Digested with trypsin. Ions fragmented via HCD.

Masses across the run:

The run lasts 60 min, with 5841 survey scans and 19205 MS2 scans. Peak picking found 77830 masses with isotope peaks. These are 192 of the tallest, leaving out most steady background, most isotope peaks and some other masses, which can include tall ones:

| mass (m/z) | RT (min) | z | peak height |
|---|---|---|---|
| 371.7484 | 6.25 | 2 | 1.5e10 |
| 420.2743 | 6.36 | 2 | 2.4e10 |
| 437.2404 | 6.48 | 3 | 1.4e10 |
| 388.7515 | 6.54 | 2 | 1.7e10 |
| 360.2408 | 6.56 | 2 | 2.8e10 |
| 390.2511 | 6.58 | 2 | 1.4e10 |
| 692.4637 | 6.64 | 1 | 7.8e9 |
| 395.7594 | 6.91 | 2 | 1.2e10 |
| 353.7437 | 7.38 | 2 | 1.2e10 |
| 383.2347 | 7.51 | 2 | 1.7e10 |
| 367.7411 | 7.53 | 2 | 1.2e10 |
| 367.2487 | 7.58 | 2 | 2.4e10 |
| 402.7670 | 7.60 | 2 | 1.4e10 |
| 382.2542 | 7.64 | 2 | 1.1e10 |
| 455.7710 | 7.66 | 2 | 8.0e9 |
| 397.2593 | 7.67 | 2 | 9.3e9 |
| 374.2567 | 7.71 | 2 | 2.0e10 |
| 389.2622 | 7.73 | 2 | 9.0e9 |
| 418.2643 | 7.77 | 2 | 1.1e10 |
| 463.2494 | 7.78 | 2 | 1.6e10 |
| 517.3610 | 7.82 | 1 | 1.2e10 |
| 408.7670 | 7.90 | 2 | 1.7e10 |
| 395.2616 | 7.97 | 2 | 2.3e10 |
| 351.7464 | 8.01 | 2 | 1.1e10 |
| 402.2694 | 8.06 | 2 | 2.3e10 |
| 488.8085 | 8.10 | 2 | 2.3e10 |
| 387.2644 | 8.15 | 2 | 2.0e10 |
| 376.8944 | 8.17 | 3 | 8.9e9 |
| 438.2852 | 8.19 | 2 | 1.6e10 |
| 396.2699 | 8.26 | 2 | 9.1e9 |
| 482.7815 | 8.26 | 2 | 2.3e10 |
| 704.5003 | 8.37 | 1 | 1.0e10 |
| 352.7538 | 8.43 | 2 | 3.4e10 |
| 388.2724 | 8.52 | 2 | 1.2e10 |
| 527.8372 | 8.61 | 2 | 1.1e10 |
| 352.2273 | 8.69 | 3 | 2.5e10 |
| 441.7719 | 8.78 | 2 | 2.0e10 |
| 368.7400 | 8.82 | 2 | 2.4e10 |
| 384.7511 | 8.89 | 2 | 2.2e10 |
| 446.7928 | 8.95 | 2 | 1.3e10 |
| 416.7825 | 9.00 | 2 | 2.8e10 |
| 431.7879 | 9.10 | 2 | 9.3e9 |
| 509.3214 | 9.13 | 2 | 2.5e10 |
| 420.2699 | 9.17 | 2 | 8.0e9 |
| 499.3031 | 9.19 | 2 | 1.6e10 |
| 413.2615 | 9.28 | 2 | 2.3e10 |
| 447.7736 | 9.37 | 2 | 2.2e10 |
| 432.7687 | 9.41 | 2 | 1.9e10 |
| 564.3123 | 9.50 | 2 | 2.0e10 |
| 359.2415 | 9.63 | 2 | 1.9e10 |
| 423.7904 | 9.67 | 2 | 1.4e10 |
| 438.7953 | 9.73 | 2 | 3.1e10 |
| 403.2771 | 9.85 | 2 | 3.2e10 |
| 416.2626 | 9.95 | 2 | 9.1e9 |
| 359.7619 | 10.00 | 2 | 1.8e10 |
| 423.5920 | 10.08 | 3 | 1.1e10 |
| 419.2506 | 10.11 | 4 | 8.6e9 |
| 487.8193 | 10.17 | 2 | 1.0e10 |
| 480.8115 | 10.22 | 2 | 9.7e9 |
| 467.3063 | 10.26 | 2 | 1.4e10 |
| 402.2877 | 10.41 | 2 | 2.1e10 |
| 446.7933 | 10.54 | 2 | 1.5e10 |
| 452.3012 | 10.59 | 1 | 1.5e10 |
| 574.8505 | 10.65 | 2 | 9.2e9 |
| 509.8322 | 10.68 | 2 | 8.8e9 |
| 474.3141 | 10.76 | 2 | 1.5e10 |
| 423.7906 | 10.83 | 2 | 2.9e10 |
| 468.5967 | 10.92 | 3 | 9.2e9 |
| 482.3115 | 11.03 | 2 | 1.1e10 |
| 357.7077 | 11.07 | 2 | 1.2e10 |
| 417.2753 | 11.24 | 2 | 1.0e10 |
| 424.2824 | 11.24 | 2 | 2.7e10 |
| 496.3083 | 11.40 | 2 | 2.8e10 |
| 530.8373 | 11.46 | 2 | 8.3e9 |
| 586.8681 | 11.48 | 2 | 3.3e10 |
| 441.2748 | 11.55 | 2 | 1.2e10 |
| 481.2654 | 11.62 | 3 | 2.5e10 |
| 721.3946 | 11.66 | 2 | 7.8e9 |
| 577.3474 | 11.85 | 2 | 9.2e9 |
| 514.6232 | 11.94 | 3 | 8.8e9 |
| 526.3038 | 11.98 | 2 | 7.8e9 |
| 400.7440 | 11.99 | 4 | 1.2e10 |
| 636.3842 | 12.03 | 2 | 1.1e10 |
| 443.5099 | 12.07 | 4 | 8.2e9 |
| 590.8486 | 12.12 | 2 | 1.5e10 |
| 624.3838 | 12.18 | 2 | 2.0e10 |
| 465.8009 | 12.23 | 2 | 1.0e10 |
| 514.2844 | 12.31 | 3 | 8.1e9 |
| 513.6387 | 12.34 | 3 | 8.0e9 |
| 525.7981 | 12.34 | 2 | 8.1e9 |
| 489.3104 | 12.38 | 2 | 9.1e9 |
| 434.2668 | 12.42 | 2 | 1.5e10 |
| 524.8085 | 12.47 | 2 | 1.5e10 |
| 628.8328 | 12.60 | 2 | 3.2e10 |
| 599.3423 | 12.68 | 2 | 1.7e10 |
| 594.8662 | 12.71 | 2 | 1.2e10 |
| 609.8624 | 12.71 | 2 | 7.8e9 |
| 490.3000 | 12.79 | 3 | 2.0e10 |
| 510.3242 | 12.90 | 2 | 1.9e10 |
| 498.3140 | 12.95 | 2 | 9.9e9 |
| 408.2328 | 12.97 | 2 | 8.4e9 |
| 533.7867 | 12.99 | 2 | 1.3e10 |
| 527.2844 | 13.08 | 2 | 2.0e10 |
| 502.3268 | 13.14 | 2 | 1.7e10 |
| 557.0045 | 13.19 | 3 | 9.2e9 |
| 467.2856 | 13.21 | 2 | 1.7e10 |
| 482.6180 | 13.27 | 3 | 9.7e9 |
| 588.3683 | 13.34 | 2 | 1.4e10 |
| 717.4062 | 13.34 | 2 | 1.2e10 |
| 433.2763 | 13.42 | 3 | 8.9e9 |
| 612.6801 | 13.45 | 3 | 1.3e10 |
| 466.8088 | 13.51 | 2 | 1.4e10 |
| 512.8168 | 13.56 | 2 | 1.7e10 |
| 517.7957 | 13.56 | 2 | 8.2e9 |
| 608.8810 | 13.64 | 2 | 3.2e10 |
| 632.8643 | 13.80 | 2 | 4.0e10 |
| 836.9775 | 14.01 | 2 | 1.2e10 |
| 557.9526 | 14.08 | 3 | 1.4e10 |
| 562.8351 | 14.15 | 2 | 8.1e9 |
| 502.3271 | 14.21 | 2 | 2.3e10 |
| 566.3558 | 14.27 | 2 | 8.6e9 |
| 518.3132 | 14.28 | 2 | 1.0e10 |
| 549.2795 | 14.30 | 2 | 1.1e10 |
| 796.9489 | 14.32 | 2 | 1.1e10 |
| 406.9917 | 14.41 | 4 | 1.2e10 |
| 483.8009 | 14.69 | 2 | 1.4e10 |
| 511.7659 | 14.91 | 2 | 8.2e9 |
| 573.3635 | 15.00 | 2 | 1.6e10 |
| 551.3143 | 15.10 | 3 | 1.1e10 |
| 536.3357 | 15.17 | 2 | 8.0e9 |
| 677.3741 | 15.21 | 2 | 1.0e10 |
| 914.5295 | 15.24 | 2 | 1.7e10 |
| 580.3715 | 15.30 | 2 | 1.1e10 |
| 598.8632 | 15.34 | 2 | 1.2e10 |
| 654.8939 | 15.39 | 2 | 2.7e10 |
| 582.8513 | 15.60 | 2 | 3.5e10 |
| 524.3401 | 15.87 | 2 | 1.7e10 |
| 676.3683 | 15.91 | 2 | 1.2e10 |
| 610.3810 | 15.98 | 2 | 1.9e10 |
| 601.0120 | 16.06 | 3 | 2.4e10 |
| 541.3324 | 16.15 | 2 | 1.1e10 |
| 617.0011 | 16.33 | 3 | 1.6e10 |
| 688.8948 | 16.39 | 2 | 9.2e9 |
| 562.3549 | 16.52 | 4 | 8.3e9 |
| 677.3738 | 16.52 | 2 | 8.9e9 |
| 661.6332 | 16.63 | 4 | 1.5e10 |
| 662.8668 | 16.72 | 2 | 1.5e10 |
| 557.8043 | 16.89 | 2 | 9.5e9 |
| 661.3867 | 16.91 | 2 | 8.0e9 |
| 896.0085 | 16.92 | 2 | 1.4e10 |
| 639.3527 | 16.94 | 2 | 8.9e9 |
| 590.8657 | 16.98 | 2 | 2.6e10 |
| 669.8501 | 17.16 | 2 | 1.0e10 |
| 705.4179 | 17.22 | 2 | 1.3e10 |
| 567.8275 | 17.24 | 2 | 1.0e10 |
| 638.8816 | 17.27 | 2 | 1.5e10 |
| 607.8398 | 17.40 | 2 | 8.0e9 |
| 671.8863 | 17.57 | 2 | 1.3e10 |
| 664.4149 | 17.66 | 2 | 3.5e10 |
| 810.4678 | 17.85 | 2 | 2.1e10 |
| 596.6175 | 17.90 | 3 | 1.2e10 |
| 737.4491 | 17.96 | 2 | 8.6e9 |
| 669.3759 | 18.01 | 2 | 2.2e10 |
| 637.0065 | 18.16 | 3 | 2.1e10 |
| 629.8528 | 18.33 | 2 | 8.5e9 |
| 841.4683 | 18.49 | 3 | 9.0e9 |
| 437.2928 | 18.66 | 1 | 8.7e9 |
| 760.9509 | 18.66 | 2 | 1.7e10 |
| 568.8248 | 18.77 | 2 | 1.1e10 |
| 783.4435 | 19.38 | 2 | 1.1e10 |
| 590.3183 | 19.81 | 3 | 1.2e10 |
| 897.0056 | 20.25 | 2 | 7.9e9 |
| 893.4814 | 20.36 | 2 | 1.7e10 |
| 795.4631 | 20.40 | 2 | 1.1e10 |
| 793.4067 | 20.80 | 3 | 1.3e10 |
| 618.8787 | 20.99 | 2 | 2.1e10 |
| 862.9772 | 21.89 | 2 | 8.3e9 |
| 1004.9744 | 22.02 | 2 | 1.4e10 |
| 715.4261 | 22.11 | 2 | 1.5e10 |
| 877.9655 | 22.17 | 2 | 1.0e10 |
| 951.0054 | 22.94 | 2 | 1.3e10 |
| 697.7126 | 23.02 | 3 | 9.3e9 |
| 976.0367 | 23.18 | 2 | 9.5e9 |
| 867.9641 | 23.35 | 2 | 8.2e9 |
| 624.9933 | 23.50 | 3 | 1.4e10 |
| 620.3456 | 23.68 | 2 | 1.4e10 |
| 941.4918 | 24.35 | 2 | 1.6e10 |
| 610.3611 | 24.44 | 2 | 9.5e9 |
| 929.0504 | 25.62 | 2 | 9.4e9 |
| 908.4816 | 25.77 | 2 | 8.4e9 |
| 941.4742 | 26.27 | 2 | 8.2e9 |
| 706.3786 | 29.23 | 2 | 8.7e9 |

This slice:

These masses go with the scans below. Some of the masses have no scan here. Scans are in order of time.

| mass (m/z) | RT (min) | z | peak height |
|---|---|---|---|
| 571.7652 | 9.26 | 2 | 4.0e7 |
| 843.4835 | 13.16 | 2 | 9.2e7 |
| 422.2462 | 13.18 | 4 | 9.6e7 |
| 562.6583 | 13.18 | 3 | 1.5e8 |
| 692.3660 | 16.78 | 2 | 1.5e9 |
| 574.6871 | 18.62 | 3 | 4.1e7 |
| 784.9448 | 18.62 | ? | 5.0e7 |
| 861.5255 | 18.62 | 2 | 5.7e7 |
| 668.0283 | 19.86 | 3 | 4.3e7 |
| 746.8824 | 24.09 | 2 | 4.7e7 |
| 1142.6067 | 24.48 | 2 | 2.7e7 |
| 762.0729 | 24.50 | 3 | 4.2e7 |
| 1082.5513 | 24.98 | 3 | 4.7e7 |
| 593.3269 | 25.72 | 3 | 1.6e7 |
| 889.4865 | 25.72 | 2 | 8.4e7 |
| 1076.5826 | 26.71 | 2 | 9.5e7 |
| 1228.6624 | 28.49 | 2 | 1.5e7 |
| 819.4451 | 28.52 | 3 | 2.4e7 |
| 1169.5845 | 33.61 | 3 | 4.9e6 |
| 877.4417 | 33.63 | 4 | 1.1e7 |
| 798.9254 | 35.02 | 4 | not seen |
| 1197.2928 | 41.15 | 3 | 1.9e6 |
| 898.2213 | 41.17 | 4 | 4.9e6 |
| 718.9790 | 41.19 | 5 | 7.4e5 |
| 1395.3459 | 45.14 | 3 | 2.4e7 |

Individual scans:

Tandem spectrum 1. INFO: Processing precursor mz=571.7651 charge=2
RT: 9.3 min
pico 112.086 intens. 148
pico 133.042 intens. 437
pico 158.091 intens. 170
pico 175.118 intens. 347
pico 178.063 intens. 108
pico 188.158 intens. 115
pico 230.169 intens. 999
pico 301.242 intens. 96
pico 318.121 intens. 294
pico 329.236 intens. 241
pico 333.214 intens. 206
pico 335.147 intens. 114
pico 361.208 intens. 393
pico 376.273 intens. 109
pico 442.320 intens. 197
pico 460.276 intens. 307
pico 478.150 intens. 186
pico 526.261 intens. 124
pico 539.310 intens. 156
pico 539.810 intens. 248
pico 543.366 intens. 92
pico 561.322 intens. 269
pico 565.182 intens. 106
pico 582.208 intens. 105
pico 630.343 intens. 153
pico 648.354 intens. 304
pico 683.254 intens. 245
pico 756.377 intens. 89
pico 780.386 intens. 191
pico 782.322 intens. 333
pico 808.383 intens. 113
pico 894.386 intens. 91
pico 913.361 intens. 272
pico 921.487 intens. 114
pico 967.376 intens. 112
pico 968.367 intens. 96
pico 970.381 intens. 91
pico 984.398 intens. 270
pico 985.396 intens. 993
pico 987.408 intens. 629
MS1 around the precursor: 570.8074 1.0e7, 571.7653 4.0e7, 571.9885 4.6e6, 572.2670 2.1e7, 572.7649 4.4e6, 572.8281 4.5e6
Likeliest peptide: (tmt)-MVTSC(cam)C(cam)R
Est. probability: 99%
Peak assignments:
m/z 112.086: Imm-R-NH3
m/z 133.042: Imm-C(cam)
m/z 158.091: y1-NH3
m/z 175.118: y1
m/z 230.169: cleaved tag
m/z 318.121: y2-NH3
m/z 333.214: a1
m/z 335.147: y2
m/z 361.208: b1
m/z 460.276: b2
m/z 478.150: y3-NH3
m/z 561.322: b3
m/z 565.182: y4-NH3
m/z 582.208: y4
m/z 630.343: b4-H2O
m/z 648.354: b4
m/z 683.254: y5
m/z 780.386: a5
m/z 782.322: y6
m/z 808.383: b5

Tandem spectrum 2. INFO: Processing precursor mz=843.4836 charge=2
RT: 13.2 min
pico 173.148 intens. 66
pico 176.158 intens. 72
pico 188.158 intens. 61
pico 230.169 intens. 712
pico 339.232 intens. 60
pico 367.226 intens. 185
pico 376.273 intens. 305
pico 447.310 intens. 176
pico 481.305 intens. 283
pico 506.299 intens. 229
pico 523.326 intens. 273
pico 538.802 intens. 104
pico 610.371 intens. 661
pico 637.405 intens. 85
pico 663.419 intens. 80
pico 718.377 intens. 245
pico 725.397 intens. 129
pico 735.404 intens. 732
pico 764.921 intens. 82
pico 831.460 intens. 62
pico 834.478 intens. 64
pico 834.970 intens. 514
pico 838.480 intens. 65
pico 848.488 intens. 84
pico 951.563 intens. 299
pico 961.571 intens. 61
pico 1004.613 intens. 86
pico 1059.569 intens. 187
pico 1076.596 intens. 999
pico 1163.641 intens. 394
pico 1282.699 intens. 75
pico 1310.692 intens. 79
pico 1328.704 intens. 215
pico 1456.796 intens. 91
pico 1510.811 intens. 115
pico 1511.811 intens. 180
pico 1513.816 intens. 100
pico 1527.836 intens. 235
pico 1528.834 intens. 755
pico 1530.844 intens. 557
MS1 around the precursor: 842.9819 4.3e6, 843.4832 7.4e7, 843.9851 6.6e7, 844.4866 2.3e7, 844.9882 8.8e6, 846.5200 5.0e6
Likeliest peptide: (tmt)-HRPDLIDYAK(tmt)
Est. probability: 99%
Peak assignments:
m/z 230.169: cleaved tag
m/z 339.232: a1
m/z 367.226: b1
m/z 376.273: y1
m/z 447.310: y2
m/z 506.299: b2-NH3
m/z 523.326: b2
m/z 538.802: b7^2+
m/z 610.371: y3
m/z 718.377: b4-NH3
m/z 725.397: y4
m/z 735.404: b4
m/z 831.460: b5-NH3
m/z 834.478: precursor-H2O^2+
m/z 834.970: precursor-NH3^2+
m/z 838.480: y5
m/z 848.488: b5
m/z 951.563: y6
m/z 961.571: b6
m/z 1059.569: b7-NH3
m/z 1076.596: b7
m/z 1163.641: y8
m/z 1282.699: a9
m/z 1310.692: b9

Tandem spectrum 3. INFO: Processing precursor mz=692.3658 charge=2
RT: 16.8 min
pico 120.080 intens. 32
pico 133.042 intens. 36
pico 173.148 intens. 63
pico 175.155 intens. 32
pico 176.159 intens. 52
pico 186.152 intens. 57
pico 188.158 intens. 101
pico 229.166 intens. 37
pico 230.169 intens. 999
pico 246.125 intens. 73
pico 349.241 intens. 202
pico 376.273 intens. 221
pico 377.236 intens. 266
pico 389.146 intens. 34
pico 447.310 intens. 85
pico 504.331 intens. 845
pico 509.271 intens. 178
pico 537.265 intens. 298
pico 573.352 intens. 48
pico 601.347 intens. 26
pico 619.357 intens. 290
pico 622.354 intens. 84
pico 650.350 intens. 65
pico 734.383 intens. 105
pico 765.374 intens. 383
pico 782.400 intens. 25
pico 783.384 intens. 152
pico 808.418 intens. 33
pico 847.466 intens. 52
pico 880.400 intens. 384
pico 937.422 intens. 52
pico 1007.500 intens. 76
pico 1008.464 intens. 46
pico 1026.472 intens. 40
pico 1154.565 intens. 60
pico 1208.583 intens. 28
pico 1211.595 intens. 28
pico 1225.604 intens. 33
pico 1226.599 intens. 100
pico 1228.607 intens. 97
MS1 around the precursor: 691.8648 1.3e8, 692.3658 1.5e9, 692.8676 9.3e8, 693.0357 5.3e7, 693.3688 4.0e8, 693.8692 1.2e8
Likeliest peptide: no confident match

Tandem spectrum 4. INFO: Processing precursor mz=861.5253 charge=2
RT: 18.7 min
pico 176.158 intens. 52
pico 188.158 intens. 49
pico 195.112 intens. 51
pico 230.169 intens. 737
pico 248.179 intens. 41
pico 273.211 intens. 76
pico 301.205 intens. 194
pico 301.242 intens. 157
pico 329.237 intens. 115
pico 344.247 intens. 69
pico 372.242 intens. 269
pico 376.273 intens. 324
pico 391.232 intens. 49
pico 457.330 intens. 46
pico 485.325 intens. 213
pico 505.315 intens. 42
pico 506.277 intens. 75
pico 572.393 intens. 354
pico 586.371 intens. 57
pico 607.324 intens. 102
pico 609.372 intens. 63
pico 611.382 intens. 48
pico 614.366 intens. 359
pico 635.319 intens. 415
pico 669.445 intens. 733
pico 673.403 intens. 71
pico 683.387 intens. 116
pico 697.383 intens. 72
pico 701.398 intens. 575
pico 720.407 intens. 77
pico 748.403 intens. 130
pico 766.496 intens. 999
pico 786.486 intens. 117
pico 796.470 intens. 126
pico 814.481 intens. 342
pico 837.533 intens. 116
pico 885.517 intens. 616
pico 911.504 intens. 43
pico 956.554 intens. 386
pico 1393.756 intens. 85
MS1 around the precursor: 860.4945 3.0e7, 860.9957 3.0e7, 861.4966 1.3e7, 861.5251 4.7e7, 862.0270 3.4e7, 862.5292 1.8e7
Likeliest peptide: (tmt)-AALESIAAPPPVK(tmt)
Est. probability: 99%
Peak assignments:
m/z 195.112: int PP
m/z 230.169: cleaved tag
m/z 273.211: a1
m/z 301.205: b1
m/z 344.247: a2
m/z 372.242: b2
m/z 376.273: y1
m/z 391.232: int PPPV
m/z 457.330: a3
m/z 485.325: b3
m/z 572.393: y3
m/z 586.371: a4
m/z 614.366: b4
m/z 669.445: y4
m/z 673.403: a5
m/z 683.387: b5-H2O
m/z 701.398: b5
m/z 766.496: y5
m/z 786.486: a6
m/z 796.470: b6-H2O
m/z 814.481: b6
m/z 837.533: y6
m/z 885.517: b7
m/z 956.554: b8

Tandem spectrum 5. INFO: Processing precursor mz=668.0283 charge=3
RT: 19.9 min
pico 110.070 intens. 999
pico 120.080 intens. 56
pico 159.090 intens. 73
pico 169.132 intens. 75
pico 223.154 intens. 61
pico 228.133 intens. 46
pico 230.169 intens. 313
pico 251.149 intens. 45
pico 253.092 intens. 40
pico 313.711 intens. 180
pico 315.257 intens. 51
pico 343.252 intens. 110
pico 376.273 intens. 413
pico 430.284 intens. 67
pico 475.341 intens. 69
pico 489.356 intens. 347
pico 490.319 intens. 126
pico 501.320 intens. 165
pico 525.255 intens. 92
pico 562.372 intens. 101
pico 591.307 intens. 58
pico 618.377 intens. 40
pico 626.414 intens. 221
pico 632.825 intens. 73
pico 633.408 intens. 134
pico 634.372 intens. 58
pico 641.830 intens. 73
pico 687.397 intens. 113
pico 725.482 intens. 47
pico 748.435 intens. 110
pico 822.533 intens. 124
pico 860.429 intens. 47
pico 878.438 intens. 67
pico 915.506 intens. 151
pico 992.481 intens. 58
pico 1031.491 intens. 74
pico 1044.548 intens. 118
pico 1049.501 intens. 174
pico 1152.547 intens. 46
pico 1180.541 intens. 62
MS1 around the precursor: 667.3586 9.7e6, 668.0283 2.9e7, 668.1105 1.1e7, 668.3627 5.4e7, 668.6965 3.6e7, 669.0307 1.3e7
Likeliest peptide: (tmt)-LFQEDNGM(ox)PVHLK(tmt)
Est. probability: 99%
Peak assignments:
m/z 110.070: Imm-H
m/z 120.080: Imm-F
m/z 223.154: int HL-CO
m/z 230.169: cleaved tag
m/z 251.149: int HL
m/z 313.711: y3^2+
m/z 315.257: a1
m/z 343.252: b1
m/z 376.273: y1
m/z 489.356: y2
m/z 490.319: b2
m/z 618.377: b3
m/z 626.414: y3
m/z 725.482: y4
m/z 822.533: y5
m/z 1152.547: a8
m/z 1180.541: b8

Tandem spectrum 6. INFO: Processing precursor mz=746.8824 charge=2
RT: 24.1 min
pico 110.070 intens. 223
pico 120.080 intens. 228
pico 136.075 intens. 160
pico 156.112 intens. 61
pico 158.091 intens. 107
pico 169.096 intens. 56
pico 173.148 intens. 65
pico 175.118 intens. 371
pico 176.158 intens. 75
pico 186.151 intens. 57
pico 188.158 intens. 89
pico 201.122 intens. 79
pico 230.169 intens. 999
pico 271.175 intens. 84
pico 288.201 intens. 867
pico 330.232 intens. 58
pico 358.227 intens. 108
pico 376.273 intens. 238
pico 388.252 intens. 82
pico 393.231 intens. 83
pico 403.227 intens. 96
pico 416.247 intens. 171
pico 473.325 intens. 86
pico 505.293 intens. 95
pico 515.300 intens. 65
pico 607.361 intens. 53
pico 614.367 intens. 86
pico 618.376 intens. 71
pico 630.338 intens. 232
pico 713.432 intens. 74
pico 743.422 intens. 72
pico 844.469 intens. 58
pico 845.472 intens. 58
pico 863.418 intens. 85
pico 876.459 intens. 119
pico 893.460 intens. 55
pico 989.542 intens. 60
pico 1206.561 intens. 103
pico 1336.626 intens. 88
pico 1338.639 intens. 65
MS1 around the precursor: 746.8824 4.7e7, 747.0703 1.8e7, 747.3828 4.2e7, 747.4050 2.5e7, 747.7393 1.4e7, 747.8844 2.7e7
Likeliest peptide: (tmt)-WVDLTMDDIR
Est. probability: 99%
Peak assignments:
m/z 158.091: y1-NH3
m/z 175.118: y1
m/z 230.169: cleaved tag
m/z 271.175: y2-NH3
m/z 288.201: y2
m/z 388.252: a1
m/z 403.227: y3
m/z 416.247: b1
m/z 630.338: b3
m/z 743.422: b4
m/z 844.469: b5
m/z 845.472: b5 M+1
m/z 863.418: y7

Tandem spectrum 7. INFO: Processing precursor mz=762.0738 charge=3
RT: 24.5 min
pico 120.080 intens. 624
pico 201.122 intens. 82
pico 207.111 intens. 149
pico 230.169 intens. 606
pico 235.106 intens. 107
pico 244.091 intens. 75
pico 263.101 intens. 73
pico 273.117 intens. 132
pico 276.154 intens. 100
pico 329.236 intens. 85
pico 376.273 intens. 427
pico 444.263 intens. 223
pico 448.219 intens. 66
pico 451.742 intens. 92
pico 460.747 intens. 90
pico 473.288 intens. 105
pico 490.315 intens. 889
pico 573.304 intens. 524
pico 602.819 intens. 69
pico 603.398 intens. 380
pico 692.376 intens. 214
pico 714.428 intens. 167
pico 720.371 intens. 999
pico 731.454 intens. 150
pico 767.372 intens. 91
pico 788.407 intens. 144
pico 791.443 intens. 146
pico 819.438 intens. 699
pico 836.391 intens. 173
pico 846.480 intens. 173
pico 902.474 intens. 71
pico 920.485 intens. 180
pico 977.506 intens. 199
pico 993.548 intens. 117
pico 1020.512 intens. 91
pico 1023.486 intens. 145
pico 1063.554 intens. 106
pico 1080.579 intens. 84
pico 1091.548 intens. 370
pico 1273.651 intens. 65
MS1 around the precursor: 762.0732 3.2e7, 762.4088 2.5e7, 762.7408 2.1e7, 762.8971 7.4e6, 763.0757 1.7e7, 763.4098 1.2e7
Likeliest peptide: (tmt)-VDEFVTGNLSFDQINK(tmt)
Est. probability: 99%
Peak assignments:
m/z 120.080: Imm-F
m/z 201.122: int VT
m/z 207.111: int SF-CO
m/z 230.169: cleaved tag
m/z 235.106: int SF
m/z 244.091: int DQ
m/z 263.101: int FD
m/z 273.117: int TGN
m/z 329.236: b1
m/z 376.273: y1
m/z 444.263: b2
m/z 473.288: y2-NH3
m/z 490.315: y2
m/z 573.304: b3
m/z 603.398: y3
m/z 692.376: a4
m/z 714.428: y4-NH3
m/z 720.371: b4
m/z 731.454: y4
m/z 791.443: a5
m/z 819.438: b5
m/z 846.480: y5
m/z 902.474: b6-H2O
m/z 920.485: b6
m/z 977.506: b7
m/z 993.548: y6
m/z 1063.554: y7-NH3
m/z 1080.579: y7
m/z 1091.548: b8
m/z 1273.651: b10-H2O

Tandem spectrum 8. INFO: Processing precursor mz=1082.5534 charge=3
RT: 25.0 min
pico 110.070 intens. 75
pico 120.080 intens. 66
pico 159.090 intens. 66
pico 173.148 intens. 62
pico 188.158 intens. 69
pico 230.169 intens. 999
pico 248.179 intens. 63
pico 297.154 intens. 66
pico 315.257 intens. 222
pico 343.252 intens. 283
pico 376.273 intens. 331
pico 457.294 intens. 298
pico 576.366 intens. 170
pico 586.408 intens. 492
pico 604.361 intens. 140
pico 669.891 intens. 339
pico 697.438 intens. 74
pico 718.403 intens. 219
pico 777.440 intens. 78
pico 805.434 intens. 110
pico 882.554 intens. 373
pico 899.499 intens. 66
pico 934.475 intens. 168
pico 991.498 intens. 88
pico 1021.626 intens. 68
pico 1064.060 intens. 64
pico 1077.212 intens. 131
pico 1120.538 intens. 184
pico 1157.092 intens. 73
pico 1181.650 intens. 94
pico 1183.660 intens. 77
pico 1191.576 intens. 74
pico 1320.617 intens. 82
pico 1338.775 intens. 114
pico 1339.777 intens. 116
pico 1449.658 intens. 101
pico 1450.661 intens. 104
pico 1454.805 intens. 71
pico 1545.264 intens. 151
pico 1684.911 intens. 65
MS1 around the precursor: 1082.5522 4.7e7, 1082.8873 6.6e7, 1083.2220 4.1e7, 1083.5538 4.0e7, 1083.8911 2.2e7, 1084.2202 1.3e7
Likeliest peptide: (tmt)-LNFNSEGEAEELMVDNWRPAQPLK(tmt)
Est. probability: 99%
Peak assignments:
m/z 120.080: Imm-F
m/z 159.090: Imm-W
m/z 230.169: cleaved tag
m/z 297.154: int PAQ
m/z 315.257: a1
m/z 343.252: b1
m/z 376.273: y1
m/z 457.294: b2
m/z 576.366: a3
m/z 586.408: y3
m/z 604.361: b3
m/z 669.891: y9^2+
m/z 697.438: y4-NH3
m/z 718.403: b4
m/z 777.440: a5
m/z 805.434: b5
m/z 882.554: y6
m/z 934.475: b6
m/z 991.498: b7
m/z 1021.626: y7-NH3
m/z 1120.538: b8
m/z 1191.576: b9
m/z 1320.617: b10
m/z 1338.775: y9
m/z 1339.777: y9 M+1
m/z 1449.658: b11
m/z 1450.661: b11 M+1

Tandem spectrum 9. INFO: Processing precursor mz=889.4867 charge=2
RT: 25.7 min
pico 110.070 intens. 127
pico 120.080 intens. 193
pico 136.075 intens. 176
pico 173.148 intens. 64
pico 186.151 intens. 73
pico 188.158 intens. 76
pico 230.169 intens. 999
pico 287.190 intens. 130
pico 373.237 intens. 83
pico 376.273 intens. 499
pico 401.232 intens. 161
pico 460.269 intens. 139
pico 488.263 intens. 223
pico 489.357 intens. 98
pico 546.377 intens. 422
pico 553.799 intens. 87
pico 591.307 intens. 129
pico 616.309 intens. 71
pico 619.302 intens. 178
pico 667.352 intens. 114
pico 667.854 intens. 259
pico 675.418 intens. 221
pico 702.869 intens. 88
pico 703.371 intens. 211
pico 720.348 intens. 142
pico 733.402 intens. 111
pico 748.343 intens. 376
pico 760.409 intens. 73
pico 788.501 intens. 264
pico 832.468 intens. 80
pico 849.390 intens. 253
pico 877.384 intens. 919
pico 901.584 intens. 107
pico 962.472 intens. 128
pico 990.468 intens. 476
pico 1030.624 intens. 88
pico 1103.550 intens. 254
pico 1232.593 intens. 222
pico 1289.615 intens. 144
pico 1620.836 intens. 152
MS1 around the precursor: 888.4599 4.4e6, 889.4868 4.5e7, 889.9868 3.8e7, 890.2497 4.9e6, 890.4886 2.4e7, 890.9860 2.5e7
Likeliest peptide: (tmt)-GNSMEEILEGLK(tmt)
Est. probability: 99%
Peak assignments:
m/z 230.169: cleaved tag
m/z 287.190: b1
m/z 373.237: a2
m/z 376.273: y1
m/z 401.232: b2
m/z 460.269: a3
m/z 488.263: b3
m/z 489.357: y2
m/z 546.377: y3
m/z 591.307: a4
m/z 619.302: b4
m/z 675.418: y4
m/z 720.348: a5
m/z 748.343: b5
m/z 788.501: y5
m/z 849.390: a6
m/z 877.384: b6
m/z 901.584: y6
m/z 962.472: a7
m/z 990.468: b7
m/z 1030.624: y7
m/z 1103.550: b8
m/z 1232.593: b9
m/z 1289.615: b10

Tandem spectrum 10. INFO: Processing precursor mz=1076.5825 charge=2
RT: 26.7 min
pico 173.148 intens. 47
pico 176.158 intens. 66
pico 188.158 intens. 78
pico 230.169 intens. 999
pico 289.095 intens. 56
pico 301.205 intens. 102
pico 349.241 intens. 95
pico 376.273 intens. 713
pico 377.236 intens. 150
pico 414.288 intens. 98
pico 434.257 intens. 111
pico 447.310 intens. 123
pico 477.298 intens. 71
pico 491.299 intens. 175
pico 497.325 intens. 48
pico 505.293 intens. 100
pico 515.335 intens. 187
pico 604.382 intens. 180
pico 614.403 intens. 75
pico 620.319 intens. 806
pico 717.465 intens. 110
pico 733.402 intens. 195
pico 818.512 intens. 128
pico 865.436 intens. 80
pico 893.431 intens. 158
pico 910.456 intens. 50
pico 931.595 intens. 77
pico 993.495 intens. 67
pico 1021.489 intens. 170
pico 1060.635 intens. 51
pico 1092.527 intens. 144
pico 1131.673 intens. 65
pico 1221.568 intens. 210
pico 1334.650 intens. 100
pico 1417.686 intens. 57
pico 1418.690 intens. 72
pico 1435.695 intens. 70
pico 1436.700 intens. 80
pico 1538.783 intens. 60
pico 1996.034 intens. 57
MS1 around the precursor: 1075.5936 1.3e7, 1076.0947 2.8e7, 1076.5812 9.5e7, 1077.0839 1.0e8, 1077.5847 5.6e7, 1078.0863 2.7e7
Likeliest peptide: (tmt)-FGADIC(cam)QAELTIIDK(tmt)
Est. probability: 99%
Peak assignments:
m/z 230.169: cleaved tag
m/z 289.095: int C(cam)Q
m/z 349.241: a1
m/z 376.273: y1
m/z 377.236: b1
m/z 434.257: b2
m/z 477.298: a3
m/z 491.299: y2
m/z 505.293: b3
m/z 604.382: y3
m/z 620.319: b4
m/z 717.465: y4
m/z 733.402: b5
m/z 818.512: y5
m/z 865.436: a6
m/z 893.431: b6
m/z 931.595: y6
m/z 993.495: a7
m/z 1021.489: b7
m/z 1060.635: y7
m/z 1092.527: b8
m/z 1131.673: y8
m/z 1221.568: b9
m/z 1334.650: b10
m/z 1417.686: b11-H2O
m/z 1418.690: b11-H2O M+1
m/z 1435.695: b11
m/z 1436.700: b11 M+1

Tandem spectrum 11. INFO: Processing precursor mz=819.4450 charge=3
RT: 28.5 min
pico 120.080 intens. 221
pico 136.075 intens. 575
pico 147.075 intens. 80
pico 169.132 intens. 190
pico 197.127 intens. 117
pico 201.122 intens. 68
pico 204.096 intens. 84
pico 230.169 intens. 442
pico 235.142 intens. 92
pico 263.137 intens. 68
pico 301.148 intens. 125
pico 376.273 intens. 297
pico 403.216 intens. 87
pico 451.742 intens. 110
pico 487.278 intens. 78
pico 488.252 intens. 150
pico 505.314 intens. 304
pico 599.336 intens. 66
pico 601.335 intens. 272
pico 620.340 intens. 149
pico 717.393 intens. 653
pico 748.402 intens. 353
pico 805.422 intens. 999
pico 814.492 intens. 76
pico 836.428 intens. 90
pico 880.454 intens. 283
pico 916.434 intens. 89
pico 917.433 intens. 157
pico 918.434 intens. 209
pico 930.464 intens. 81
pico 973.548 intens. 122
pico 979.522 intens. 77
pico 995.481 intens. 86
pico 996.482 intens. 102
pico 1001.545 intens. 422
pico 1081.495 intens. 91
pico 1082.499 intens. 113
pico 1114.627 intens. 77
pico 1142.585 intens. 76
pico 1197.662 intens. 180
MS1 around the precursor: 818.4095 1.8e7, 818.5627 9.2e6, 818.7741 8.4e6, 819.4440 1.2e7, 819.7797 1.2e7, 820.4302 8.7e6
Likeliest peptide: (tmt)-EEIFGPVLTVYVYPDEK(tmt)
Est. probability: 99%
Peak assignments:
m/z 120.080: Imm-F
m/z 136.075: Imm-Y
m/z 169.132: int PV-CO
m/z 197.127: int PV
m/z 201.122: int TV
m/z 230.169: cleaved tag
m/z 235.142: int VY-CO
m/z 263.137: int VY
m/z 376.273: y1
m/z 488.252: b2
m/z 505.314: y2
m/z 601.335: b3
m/z 620.340: y3
m/z 717.393: y4
m/z 748.402: b4
m/z 805.422: b5
m/z 880.454: y5
m/z 973.548: a7
m/z 979.522: y6
m/z 1001.545: b7
m/z 1114.627: b8
m/z 1142.585: y7
m/z 1197.662: b9-H2O

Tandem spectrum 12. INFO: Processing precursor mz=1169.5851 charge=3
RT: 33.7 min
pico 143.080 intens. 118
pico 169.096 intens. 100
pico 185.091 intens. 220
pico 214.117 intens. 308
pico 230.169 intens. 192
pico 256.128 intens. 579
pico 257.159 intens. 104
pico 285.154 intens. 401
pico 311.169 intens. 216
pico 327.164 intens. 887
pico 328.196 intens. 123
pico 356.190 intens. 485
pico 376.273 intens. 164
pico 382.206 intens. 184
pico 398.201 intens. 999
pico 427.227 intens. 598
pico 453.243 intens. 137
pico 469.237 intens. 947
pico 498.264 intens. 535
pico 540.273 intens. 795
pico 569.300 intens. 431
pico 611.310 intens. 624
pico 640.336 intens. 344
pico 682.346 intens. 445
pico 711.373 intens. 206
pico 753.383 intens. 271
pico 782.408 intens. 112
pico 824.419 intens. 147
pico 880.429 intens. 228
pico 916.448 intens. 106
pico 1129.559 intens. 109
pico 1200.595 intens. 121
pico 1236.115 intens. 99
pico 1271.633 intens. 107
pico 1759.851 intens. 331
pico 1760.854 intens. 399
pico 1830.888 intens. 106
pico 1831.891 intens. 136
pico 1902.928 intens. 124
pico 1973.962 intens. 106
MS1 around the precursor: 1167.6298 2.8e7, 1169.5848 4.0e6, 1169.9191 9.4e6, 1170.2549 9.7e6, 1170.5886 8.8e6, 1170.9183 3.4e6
Likeliest peptide: (ac)-AAAAAAAAAAAAAAAAAAAAAAAAPSGGGGGEEERLEEK(tmt)
Est. probability: 90%
Peak assignments:
m/z 143.080: int AA
m/z 169.096: int AP
m/z 185.091: b2
m/z 214.117: int AAA
m/z 230.169: cleaved tag
m/z 256.128: b3
m/z 285.154: int AAAA
m/z 311.169: int AAAP
m/z 327.164: b4
m/z 376.273: y1
m/z 398.201: b5
m/z 469.237: b6
m/z 540.273: b7
m/z 611.310: b8
m/z 682.346: b9
m/z 753.383: b10
m/z 824.419: b11
m/z 880.429: y15^2+
m/z 1759.851: y15
m/z 1760.854: y15 M+1
m/z 1830.888: y16
m/z 1831.891: y16 M+1

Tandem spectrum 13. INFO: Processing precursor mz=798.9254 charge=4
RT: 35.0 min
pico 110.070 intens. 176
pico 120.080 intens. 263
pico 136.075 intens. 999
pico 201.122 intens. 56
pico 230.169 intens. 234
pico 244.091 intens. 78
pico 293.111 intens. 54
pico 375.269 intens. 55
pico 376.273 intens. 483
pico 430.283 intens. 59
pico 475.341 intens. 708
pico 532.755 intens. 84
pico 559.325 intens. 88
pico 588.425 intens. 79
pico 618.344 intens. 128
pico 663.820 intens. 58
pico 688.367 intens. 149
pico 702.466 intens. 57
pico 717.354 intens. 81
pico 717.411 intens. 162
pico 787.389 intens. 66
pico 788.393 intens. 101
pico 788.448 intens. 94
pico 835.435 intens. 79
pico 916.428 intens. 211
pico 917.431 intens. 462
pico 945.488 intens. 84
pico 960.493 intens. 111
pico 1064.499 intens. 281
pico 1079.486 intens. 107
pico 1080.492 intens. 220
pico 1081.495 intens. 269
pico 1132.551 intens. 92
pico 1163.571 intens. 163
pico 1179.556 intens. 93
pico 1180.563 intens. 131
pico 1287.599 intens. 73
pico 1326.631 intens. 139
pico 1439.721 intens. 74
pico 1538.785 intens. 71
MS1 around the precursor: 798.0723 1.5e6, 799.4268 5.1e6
Likeliest peptide: (tmt)-SLEEFNDVYLVTHLMGADLNNIVK(tmt)
Est. probability: 99%
Peak assignments:
m/z 110.070: Imm-H
m/z 120.080: Imm-F
m/z 136.075: Imm-Y
m/z 201.122: int VT
m/z 230.169: cleaved tag
m/z 244.091: int GAD
m/z 376.273: y1
m/z 430.283: b2
m/z 475.341: y2
m/z 559.325: b3
m/z 588.425: y3
m/z 688.367: b4
m/z 702.466: y4
m/z 835.435: b5
m/z 945.488: b14^2+
m/z 1064.499: b7
m/z 1132.551: b18^2+
m/z 1163.571: b8
m/z 1326.631: b9
m/z 1439.721: b10
m/z 1538.785: b11

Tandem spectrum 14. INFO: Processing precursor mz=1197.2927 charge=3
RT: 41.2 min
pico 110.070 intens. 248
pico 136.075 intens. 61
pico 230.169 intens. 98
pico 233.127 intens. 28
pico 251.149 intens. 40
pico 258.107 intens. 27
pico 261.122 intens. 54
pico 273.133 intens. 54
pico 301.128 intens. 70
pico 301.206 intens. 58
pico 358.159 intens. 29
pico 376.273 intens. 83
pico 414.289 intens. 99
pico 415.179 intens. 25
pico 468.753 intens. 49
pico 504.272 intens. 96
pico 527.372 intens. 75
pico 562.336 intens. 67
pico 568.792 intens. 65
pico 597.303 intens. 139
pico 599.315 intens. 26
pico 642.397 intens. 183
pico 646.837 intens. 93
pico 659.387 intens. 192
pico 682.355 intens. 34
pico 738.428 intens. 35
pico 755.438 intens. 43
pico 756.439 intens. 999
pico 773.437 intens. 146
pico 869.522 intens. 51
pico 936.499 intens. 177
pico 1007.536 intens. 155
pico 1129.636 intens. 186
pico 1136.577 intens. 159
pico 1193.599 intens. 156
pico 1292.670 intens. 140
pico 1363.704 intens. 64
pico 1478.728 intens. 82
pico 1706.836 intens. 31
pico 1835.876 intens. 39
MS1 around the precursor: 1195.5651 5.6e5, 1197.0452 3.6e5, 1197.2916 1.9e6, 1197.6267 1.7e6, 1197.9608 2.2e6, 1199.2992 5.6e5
Likeliest peptide: (tmt)-ALIDMYAEGVADLDEIVLHYPYIPPGEK(tmt)
Est. probability: 99%
Peak assignments:
m/z 110.070: Imm-H
m/z 136.075: Imm-Y
m/z 230.169: cleaved tag
m/z 233.127: int YP-CO
m/z 251.149: int LH
m/z 258.107: int AEG
m/z 261.122: int YP
m/z 273.133: int HY-CO
m/z 301.128: int HY
m/z 301.206: b1
m/z 358.159: int LDE
m/z 376.273: y1
m/z 414.289: b2
m/z 415.179: int ADLD
m/z 527.372: b3
m/z 562.336: y3
m/z 642.397: b4
m/z 659.387: y4
m/z 738.428: y5-H2O
m/z 756.439: y5
m/z 773.437: b5
m/z 869.522: y6
m/z 936.499: b6
m/z 1007.536: b7
m/z 1129.636: y8
m/z 1136.577: b8
m/z 1193.599: b9
m/z 1292.670: b10
m/z 1363.704: b11
m/z 1478.728: b12
m/z 1706.836: b14
m/z 1835.876: b15

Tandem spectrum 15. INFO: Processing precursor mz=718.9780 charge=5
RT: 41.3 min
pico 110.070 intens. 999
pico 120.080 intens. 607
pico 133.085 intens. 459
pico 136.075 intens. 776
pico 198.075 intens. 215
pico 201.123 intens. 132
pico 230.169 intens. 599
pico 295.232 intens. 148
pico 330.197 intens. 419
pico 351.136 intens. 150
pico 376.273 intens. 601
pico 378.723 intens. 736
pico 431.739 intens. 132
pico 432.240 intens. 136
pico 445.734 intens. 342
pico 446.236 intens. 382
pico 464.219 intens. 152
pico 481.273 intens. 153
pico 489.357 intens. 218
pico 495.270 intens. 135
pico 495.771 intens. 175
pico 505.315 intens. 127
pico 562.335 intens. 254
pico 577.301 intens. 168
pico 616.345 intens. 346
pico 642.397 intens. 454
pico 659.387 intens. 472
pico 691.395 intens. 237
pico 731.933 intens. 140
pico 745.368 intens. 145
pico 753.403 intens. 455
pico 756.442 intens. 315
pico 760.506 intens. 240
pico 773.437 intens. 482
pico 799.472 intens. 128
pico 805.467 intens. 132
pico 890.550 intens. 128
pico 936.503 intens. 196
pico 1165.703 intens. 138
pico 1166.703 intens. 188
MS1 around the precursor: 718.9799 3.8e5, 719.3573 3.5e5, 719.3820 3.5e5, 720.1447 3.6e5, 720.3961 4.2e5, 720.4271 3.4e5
Likeliest peptide: (tmt)-ALIDMYAEGVADLDEIVLHYPYIPPGEK(tmt) as its M+1 isotope
Est. probability: 90%
Peak assignments:
m/z 110.070: Imm-H
m/z 136.075: Imm-Y
m/z 230.169: cleaved tag
m/z 330.197: y4^2+
m/z 376.273: y1
m/z 378.723: y5^2+
m/z 505.315: y2
m/z 562.335: y3
m/z 642.397: b4
m/z 659.387: y4
m/z 756.442: y5
m/z 773.437: b5
m/z 936.503: b6

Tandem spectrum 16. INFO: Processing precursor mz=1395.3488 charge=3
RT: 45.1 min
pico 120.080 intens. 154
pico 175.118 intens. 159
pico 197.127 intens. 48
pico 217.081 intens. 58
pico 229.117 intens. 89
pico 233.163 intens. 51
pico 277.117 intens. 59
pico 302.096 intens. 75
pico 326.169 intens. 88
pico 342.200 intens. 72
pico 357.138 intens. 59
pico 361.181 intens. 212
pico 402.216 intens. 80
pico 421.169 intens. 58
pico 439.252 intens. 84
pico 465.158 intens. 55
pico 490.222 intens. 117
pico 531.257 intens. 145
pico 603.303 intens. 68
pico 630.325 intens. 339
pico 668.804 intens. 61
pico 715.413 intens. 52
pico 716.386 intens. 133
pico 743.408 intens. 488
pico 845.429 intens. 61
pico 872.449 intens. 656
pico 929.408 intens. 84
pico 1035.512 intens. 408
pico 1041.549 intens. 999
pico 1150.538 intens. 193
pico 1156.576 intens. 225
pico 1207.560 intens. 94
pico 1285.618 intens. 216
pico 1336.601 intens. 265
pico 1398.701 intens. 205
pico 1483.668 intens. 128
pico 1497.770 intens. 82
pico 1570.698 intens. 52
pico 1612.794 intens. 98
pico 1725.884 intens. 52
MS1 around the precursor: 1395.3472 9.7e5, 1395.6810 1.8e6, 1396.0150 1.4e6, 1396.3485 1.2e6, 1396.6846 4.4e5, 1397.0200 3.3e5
Likeliest peptide: (tmt)-GDEVIEYDGEFSADTLVEFLLDVLEDPVELIEGER
Est. probability: 65%
Alternatives: (tmt)-GDEVIEYDGEFSADTIVEFLLDVLEDPVELIEGER (30%)
Peak assignments for the leading candidate:
m/z 120.080: Imm-F
m/z 175.118: y1
m/z 197.127: int PV
m/z 217.081: int DT
m/z 229.117: int EV
m/z 277.117: int EF
m/z 302.096: int DGE
m/z 326.169: int PVE
m/z 342.200: int EVI
m/z 361.181: y3
m/z 402.216: b2
m/z 421.169: int GEFS
m/z 439.252: int PVEL
m/z 465.158: int EYDG
m/z 490.222: y4
m/z 531.257: b3
m/z 603.303: y5
m/z 630.325: b4
m/z 715.413: a5
m/z 716.386: y6
m/z 743.408: b5
m/z 845.429: y7
m/z 872.449: b6
m/z 1035.512: b7
m/z 1041.549: y9
m/z 1150.538: b8
m/z 1156.576: y10
m/z 1207.560: b9
m/z 1285.618: y11
m/z 1336.601: b10
m/z 1398.701: y12
m/z 1483.668: b11
m/z 1497.770: y13
m/z 1570.698: b12
m/z 1612.794: y14
m/z 1725.884: y15

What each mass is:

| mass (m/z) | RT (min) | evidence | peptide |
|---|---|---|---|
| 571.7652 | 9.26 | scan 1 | (tmt)-MVTSC(cam)C(cam)R |
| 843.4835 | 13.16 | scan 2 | (tmt)-HRPDLIDYAK(tmt) |
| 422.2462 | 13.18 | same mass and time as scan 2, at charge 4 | (tmt)-HRPDLIDYAK(tmt) |
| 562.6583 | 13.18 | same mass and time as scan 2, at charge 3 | (tmt)-HRPDLIDYAK(tmt) |
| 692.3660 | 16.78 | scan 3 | no label |
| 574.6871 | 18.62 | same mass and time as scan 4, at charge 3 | (tmt)-AALESIAAPPPVK(tmt) |
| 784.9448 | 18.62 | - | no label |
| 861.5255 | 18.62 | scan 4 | (tmt)-AALESIAAPPPVK(tmt) |
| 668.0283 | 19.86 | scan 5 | (tmt)-LFQEDNGM(ox)PVHLK(tmt) |
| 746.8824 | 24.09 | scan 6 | (tmt)-WVDLTMDDIR |
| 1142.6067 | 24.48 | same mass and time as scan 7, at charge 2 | (tmt)-VDEFVTGNLSFDQINK(tmt) |
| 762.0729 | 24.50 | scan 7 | (tmt)-VDEFVTGNLSFDQINK(tmt) |
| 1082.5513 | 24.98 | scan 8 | (tmt)-LNFNSEGEAEELMVDNWRPAQPLK(tmt) |
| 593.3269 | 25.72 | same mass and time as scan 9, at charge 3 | (tmt)-GNSMEEILEGLK(tmt) |
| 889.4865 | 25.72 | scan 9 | (tmt)-GNSMEEILEGLK(tmt) |
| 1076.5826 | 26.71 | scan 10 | (tmt)-FGADIC(cam)QAELTIIDK(tmt) |
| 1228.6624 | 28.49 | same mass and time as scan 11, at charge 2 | (tmt)-EEIFGPVLTVYVYPDEK(tmt) |
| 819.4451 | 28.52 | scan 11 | (tmt)-EEIFGPVLTVYVYPDEK(tmt) |
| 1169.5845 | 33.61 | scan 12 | (ac)-AAAAAAAAAAAAAAAAAAAAAAAAPSGGGGGEEERLEEK(tmt) |
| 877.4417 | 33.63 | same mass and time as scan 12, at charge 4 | (ac)-AAAAAAAAAAAAAAAAAAAAAAAAPSGGGGGEEERLEEK(tmt) |
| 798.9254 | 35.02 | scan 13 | (tmt)-SLEEFNDVYLVTHLMGADLNNIVK(tmt) |
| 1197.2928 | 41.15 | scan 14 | (tmt)-ALIDMYAEGVADLDEIVLHYPYIPPGEK(tmt) |
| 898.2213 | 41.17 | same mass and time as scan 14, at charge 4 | (tmt)-ALIDMYAEGVADLDEIVLHYPYIPPGEK(tmt) |
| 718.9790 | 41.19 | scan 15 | (tmt)-ALIDMYAEGVADLDEIVLHYPYIPPGEK(tmt) as its M+1 isotope |
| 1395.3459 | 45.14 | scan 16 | (tmt)-GDEVIEYDGEFSADTLVEFLLDVLEDPVELIEGER (I or L uncertain) |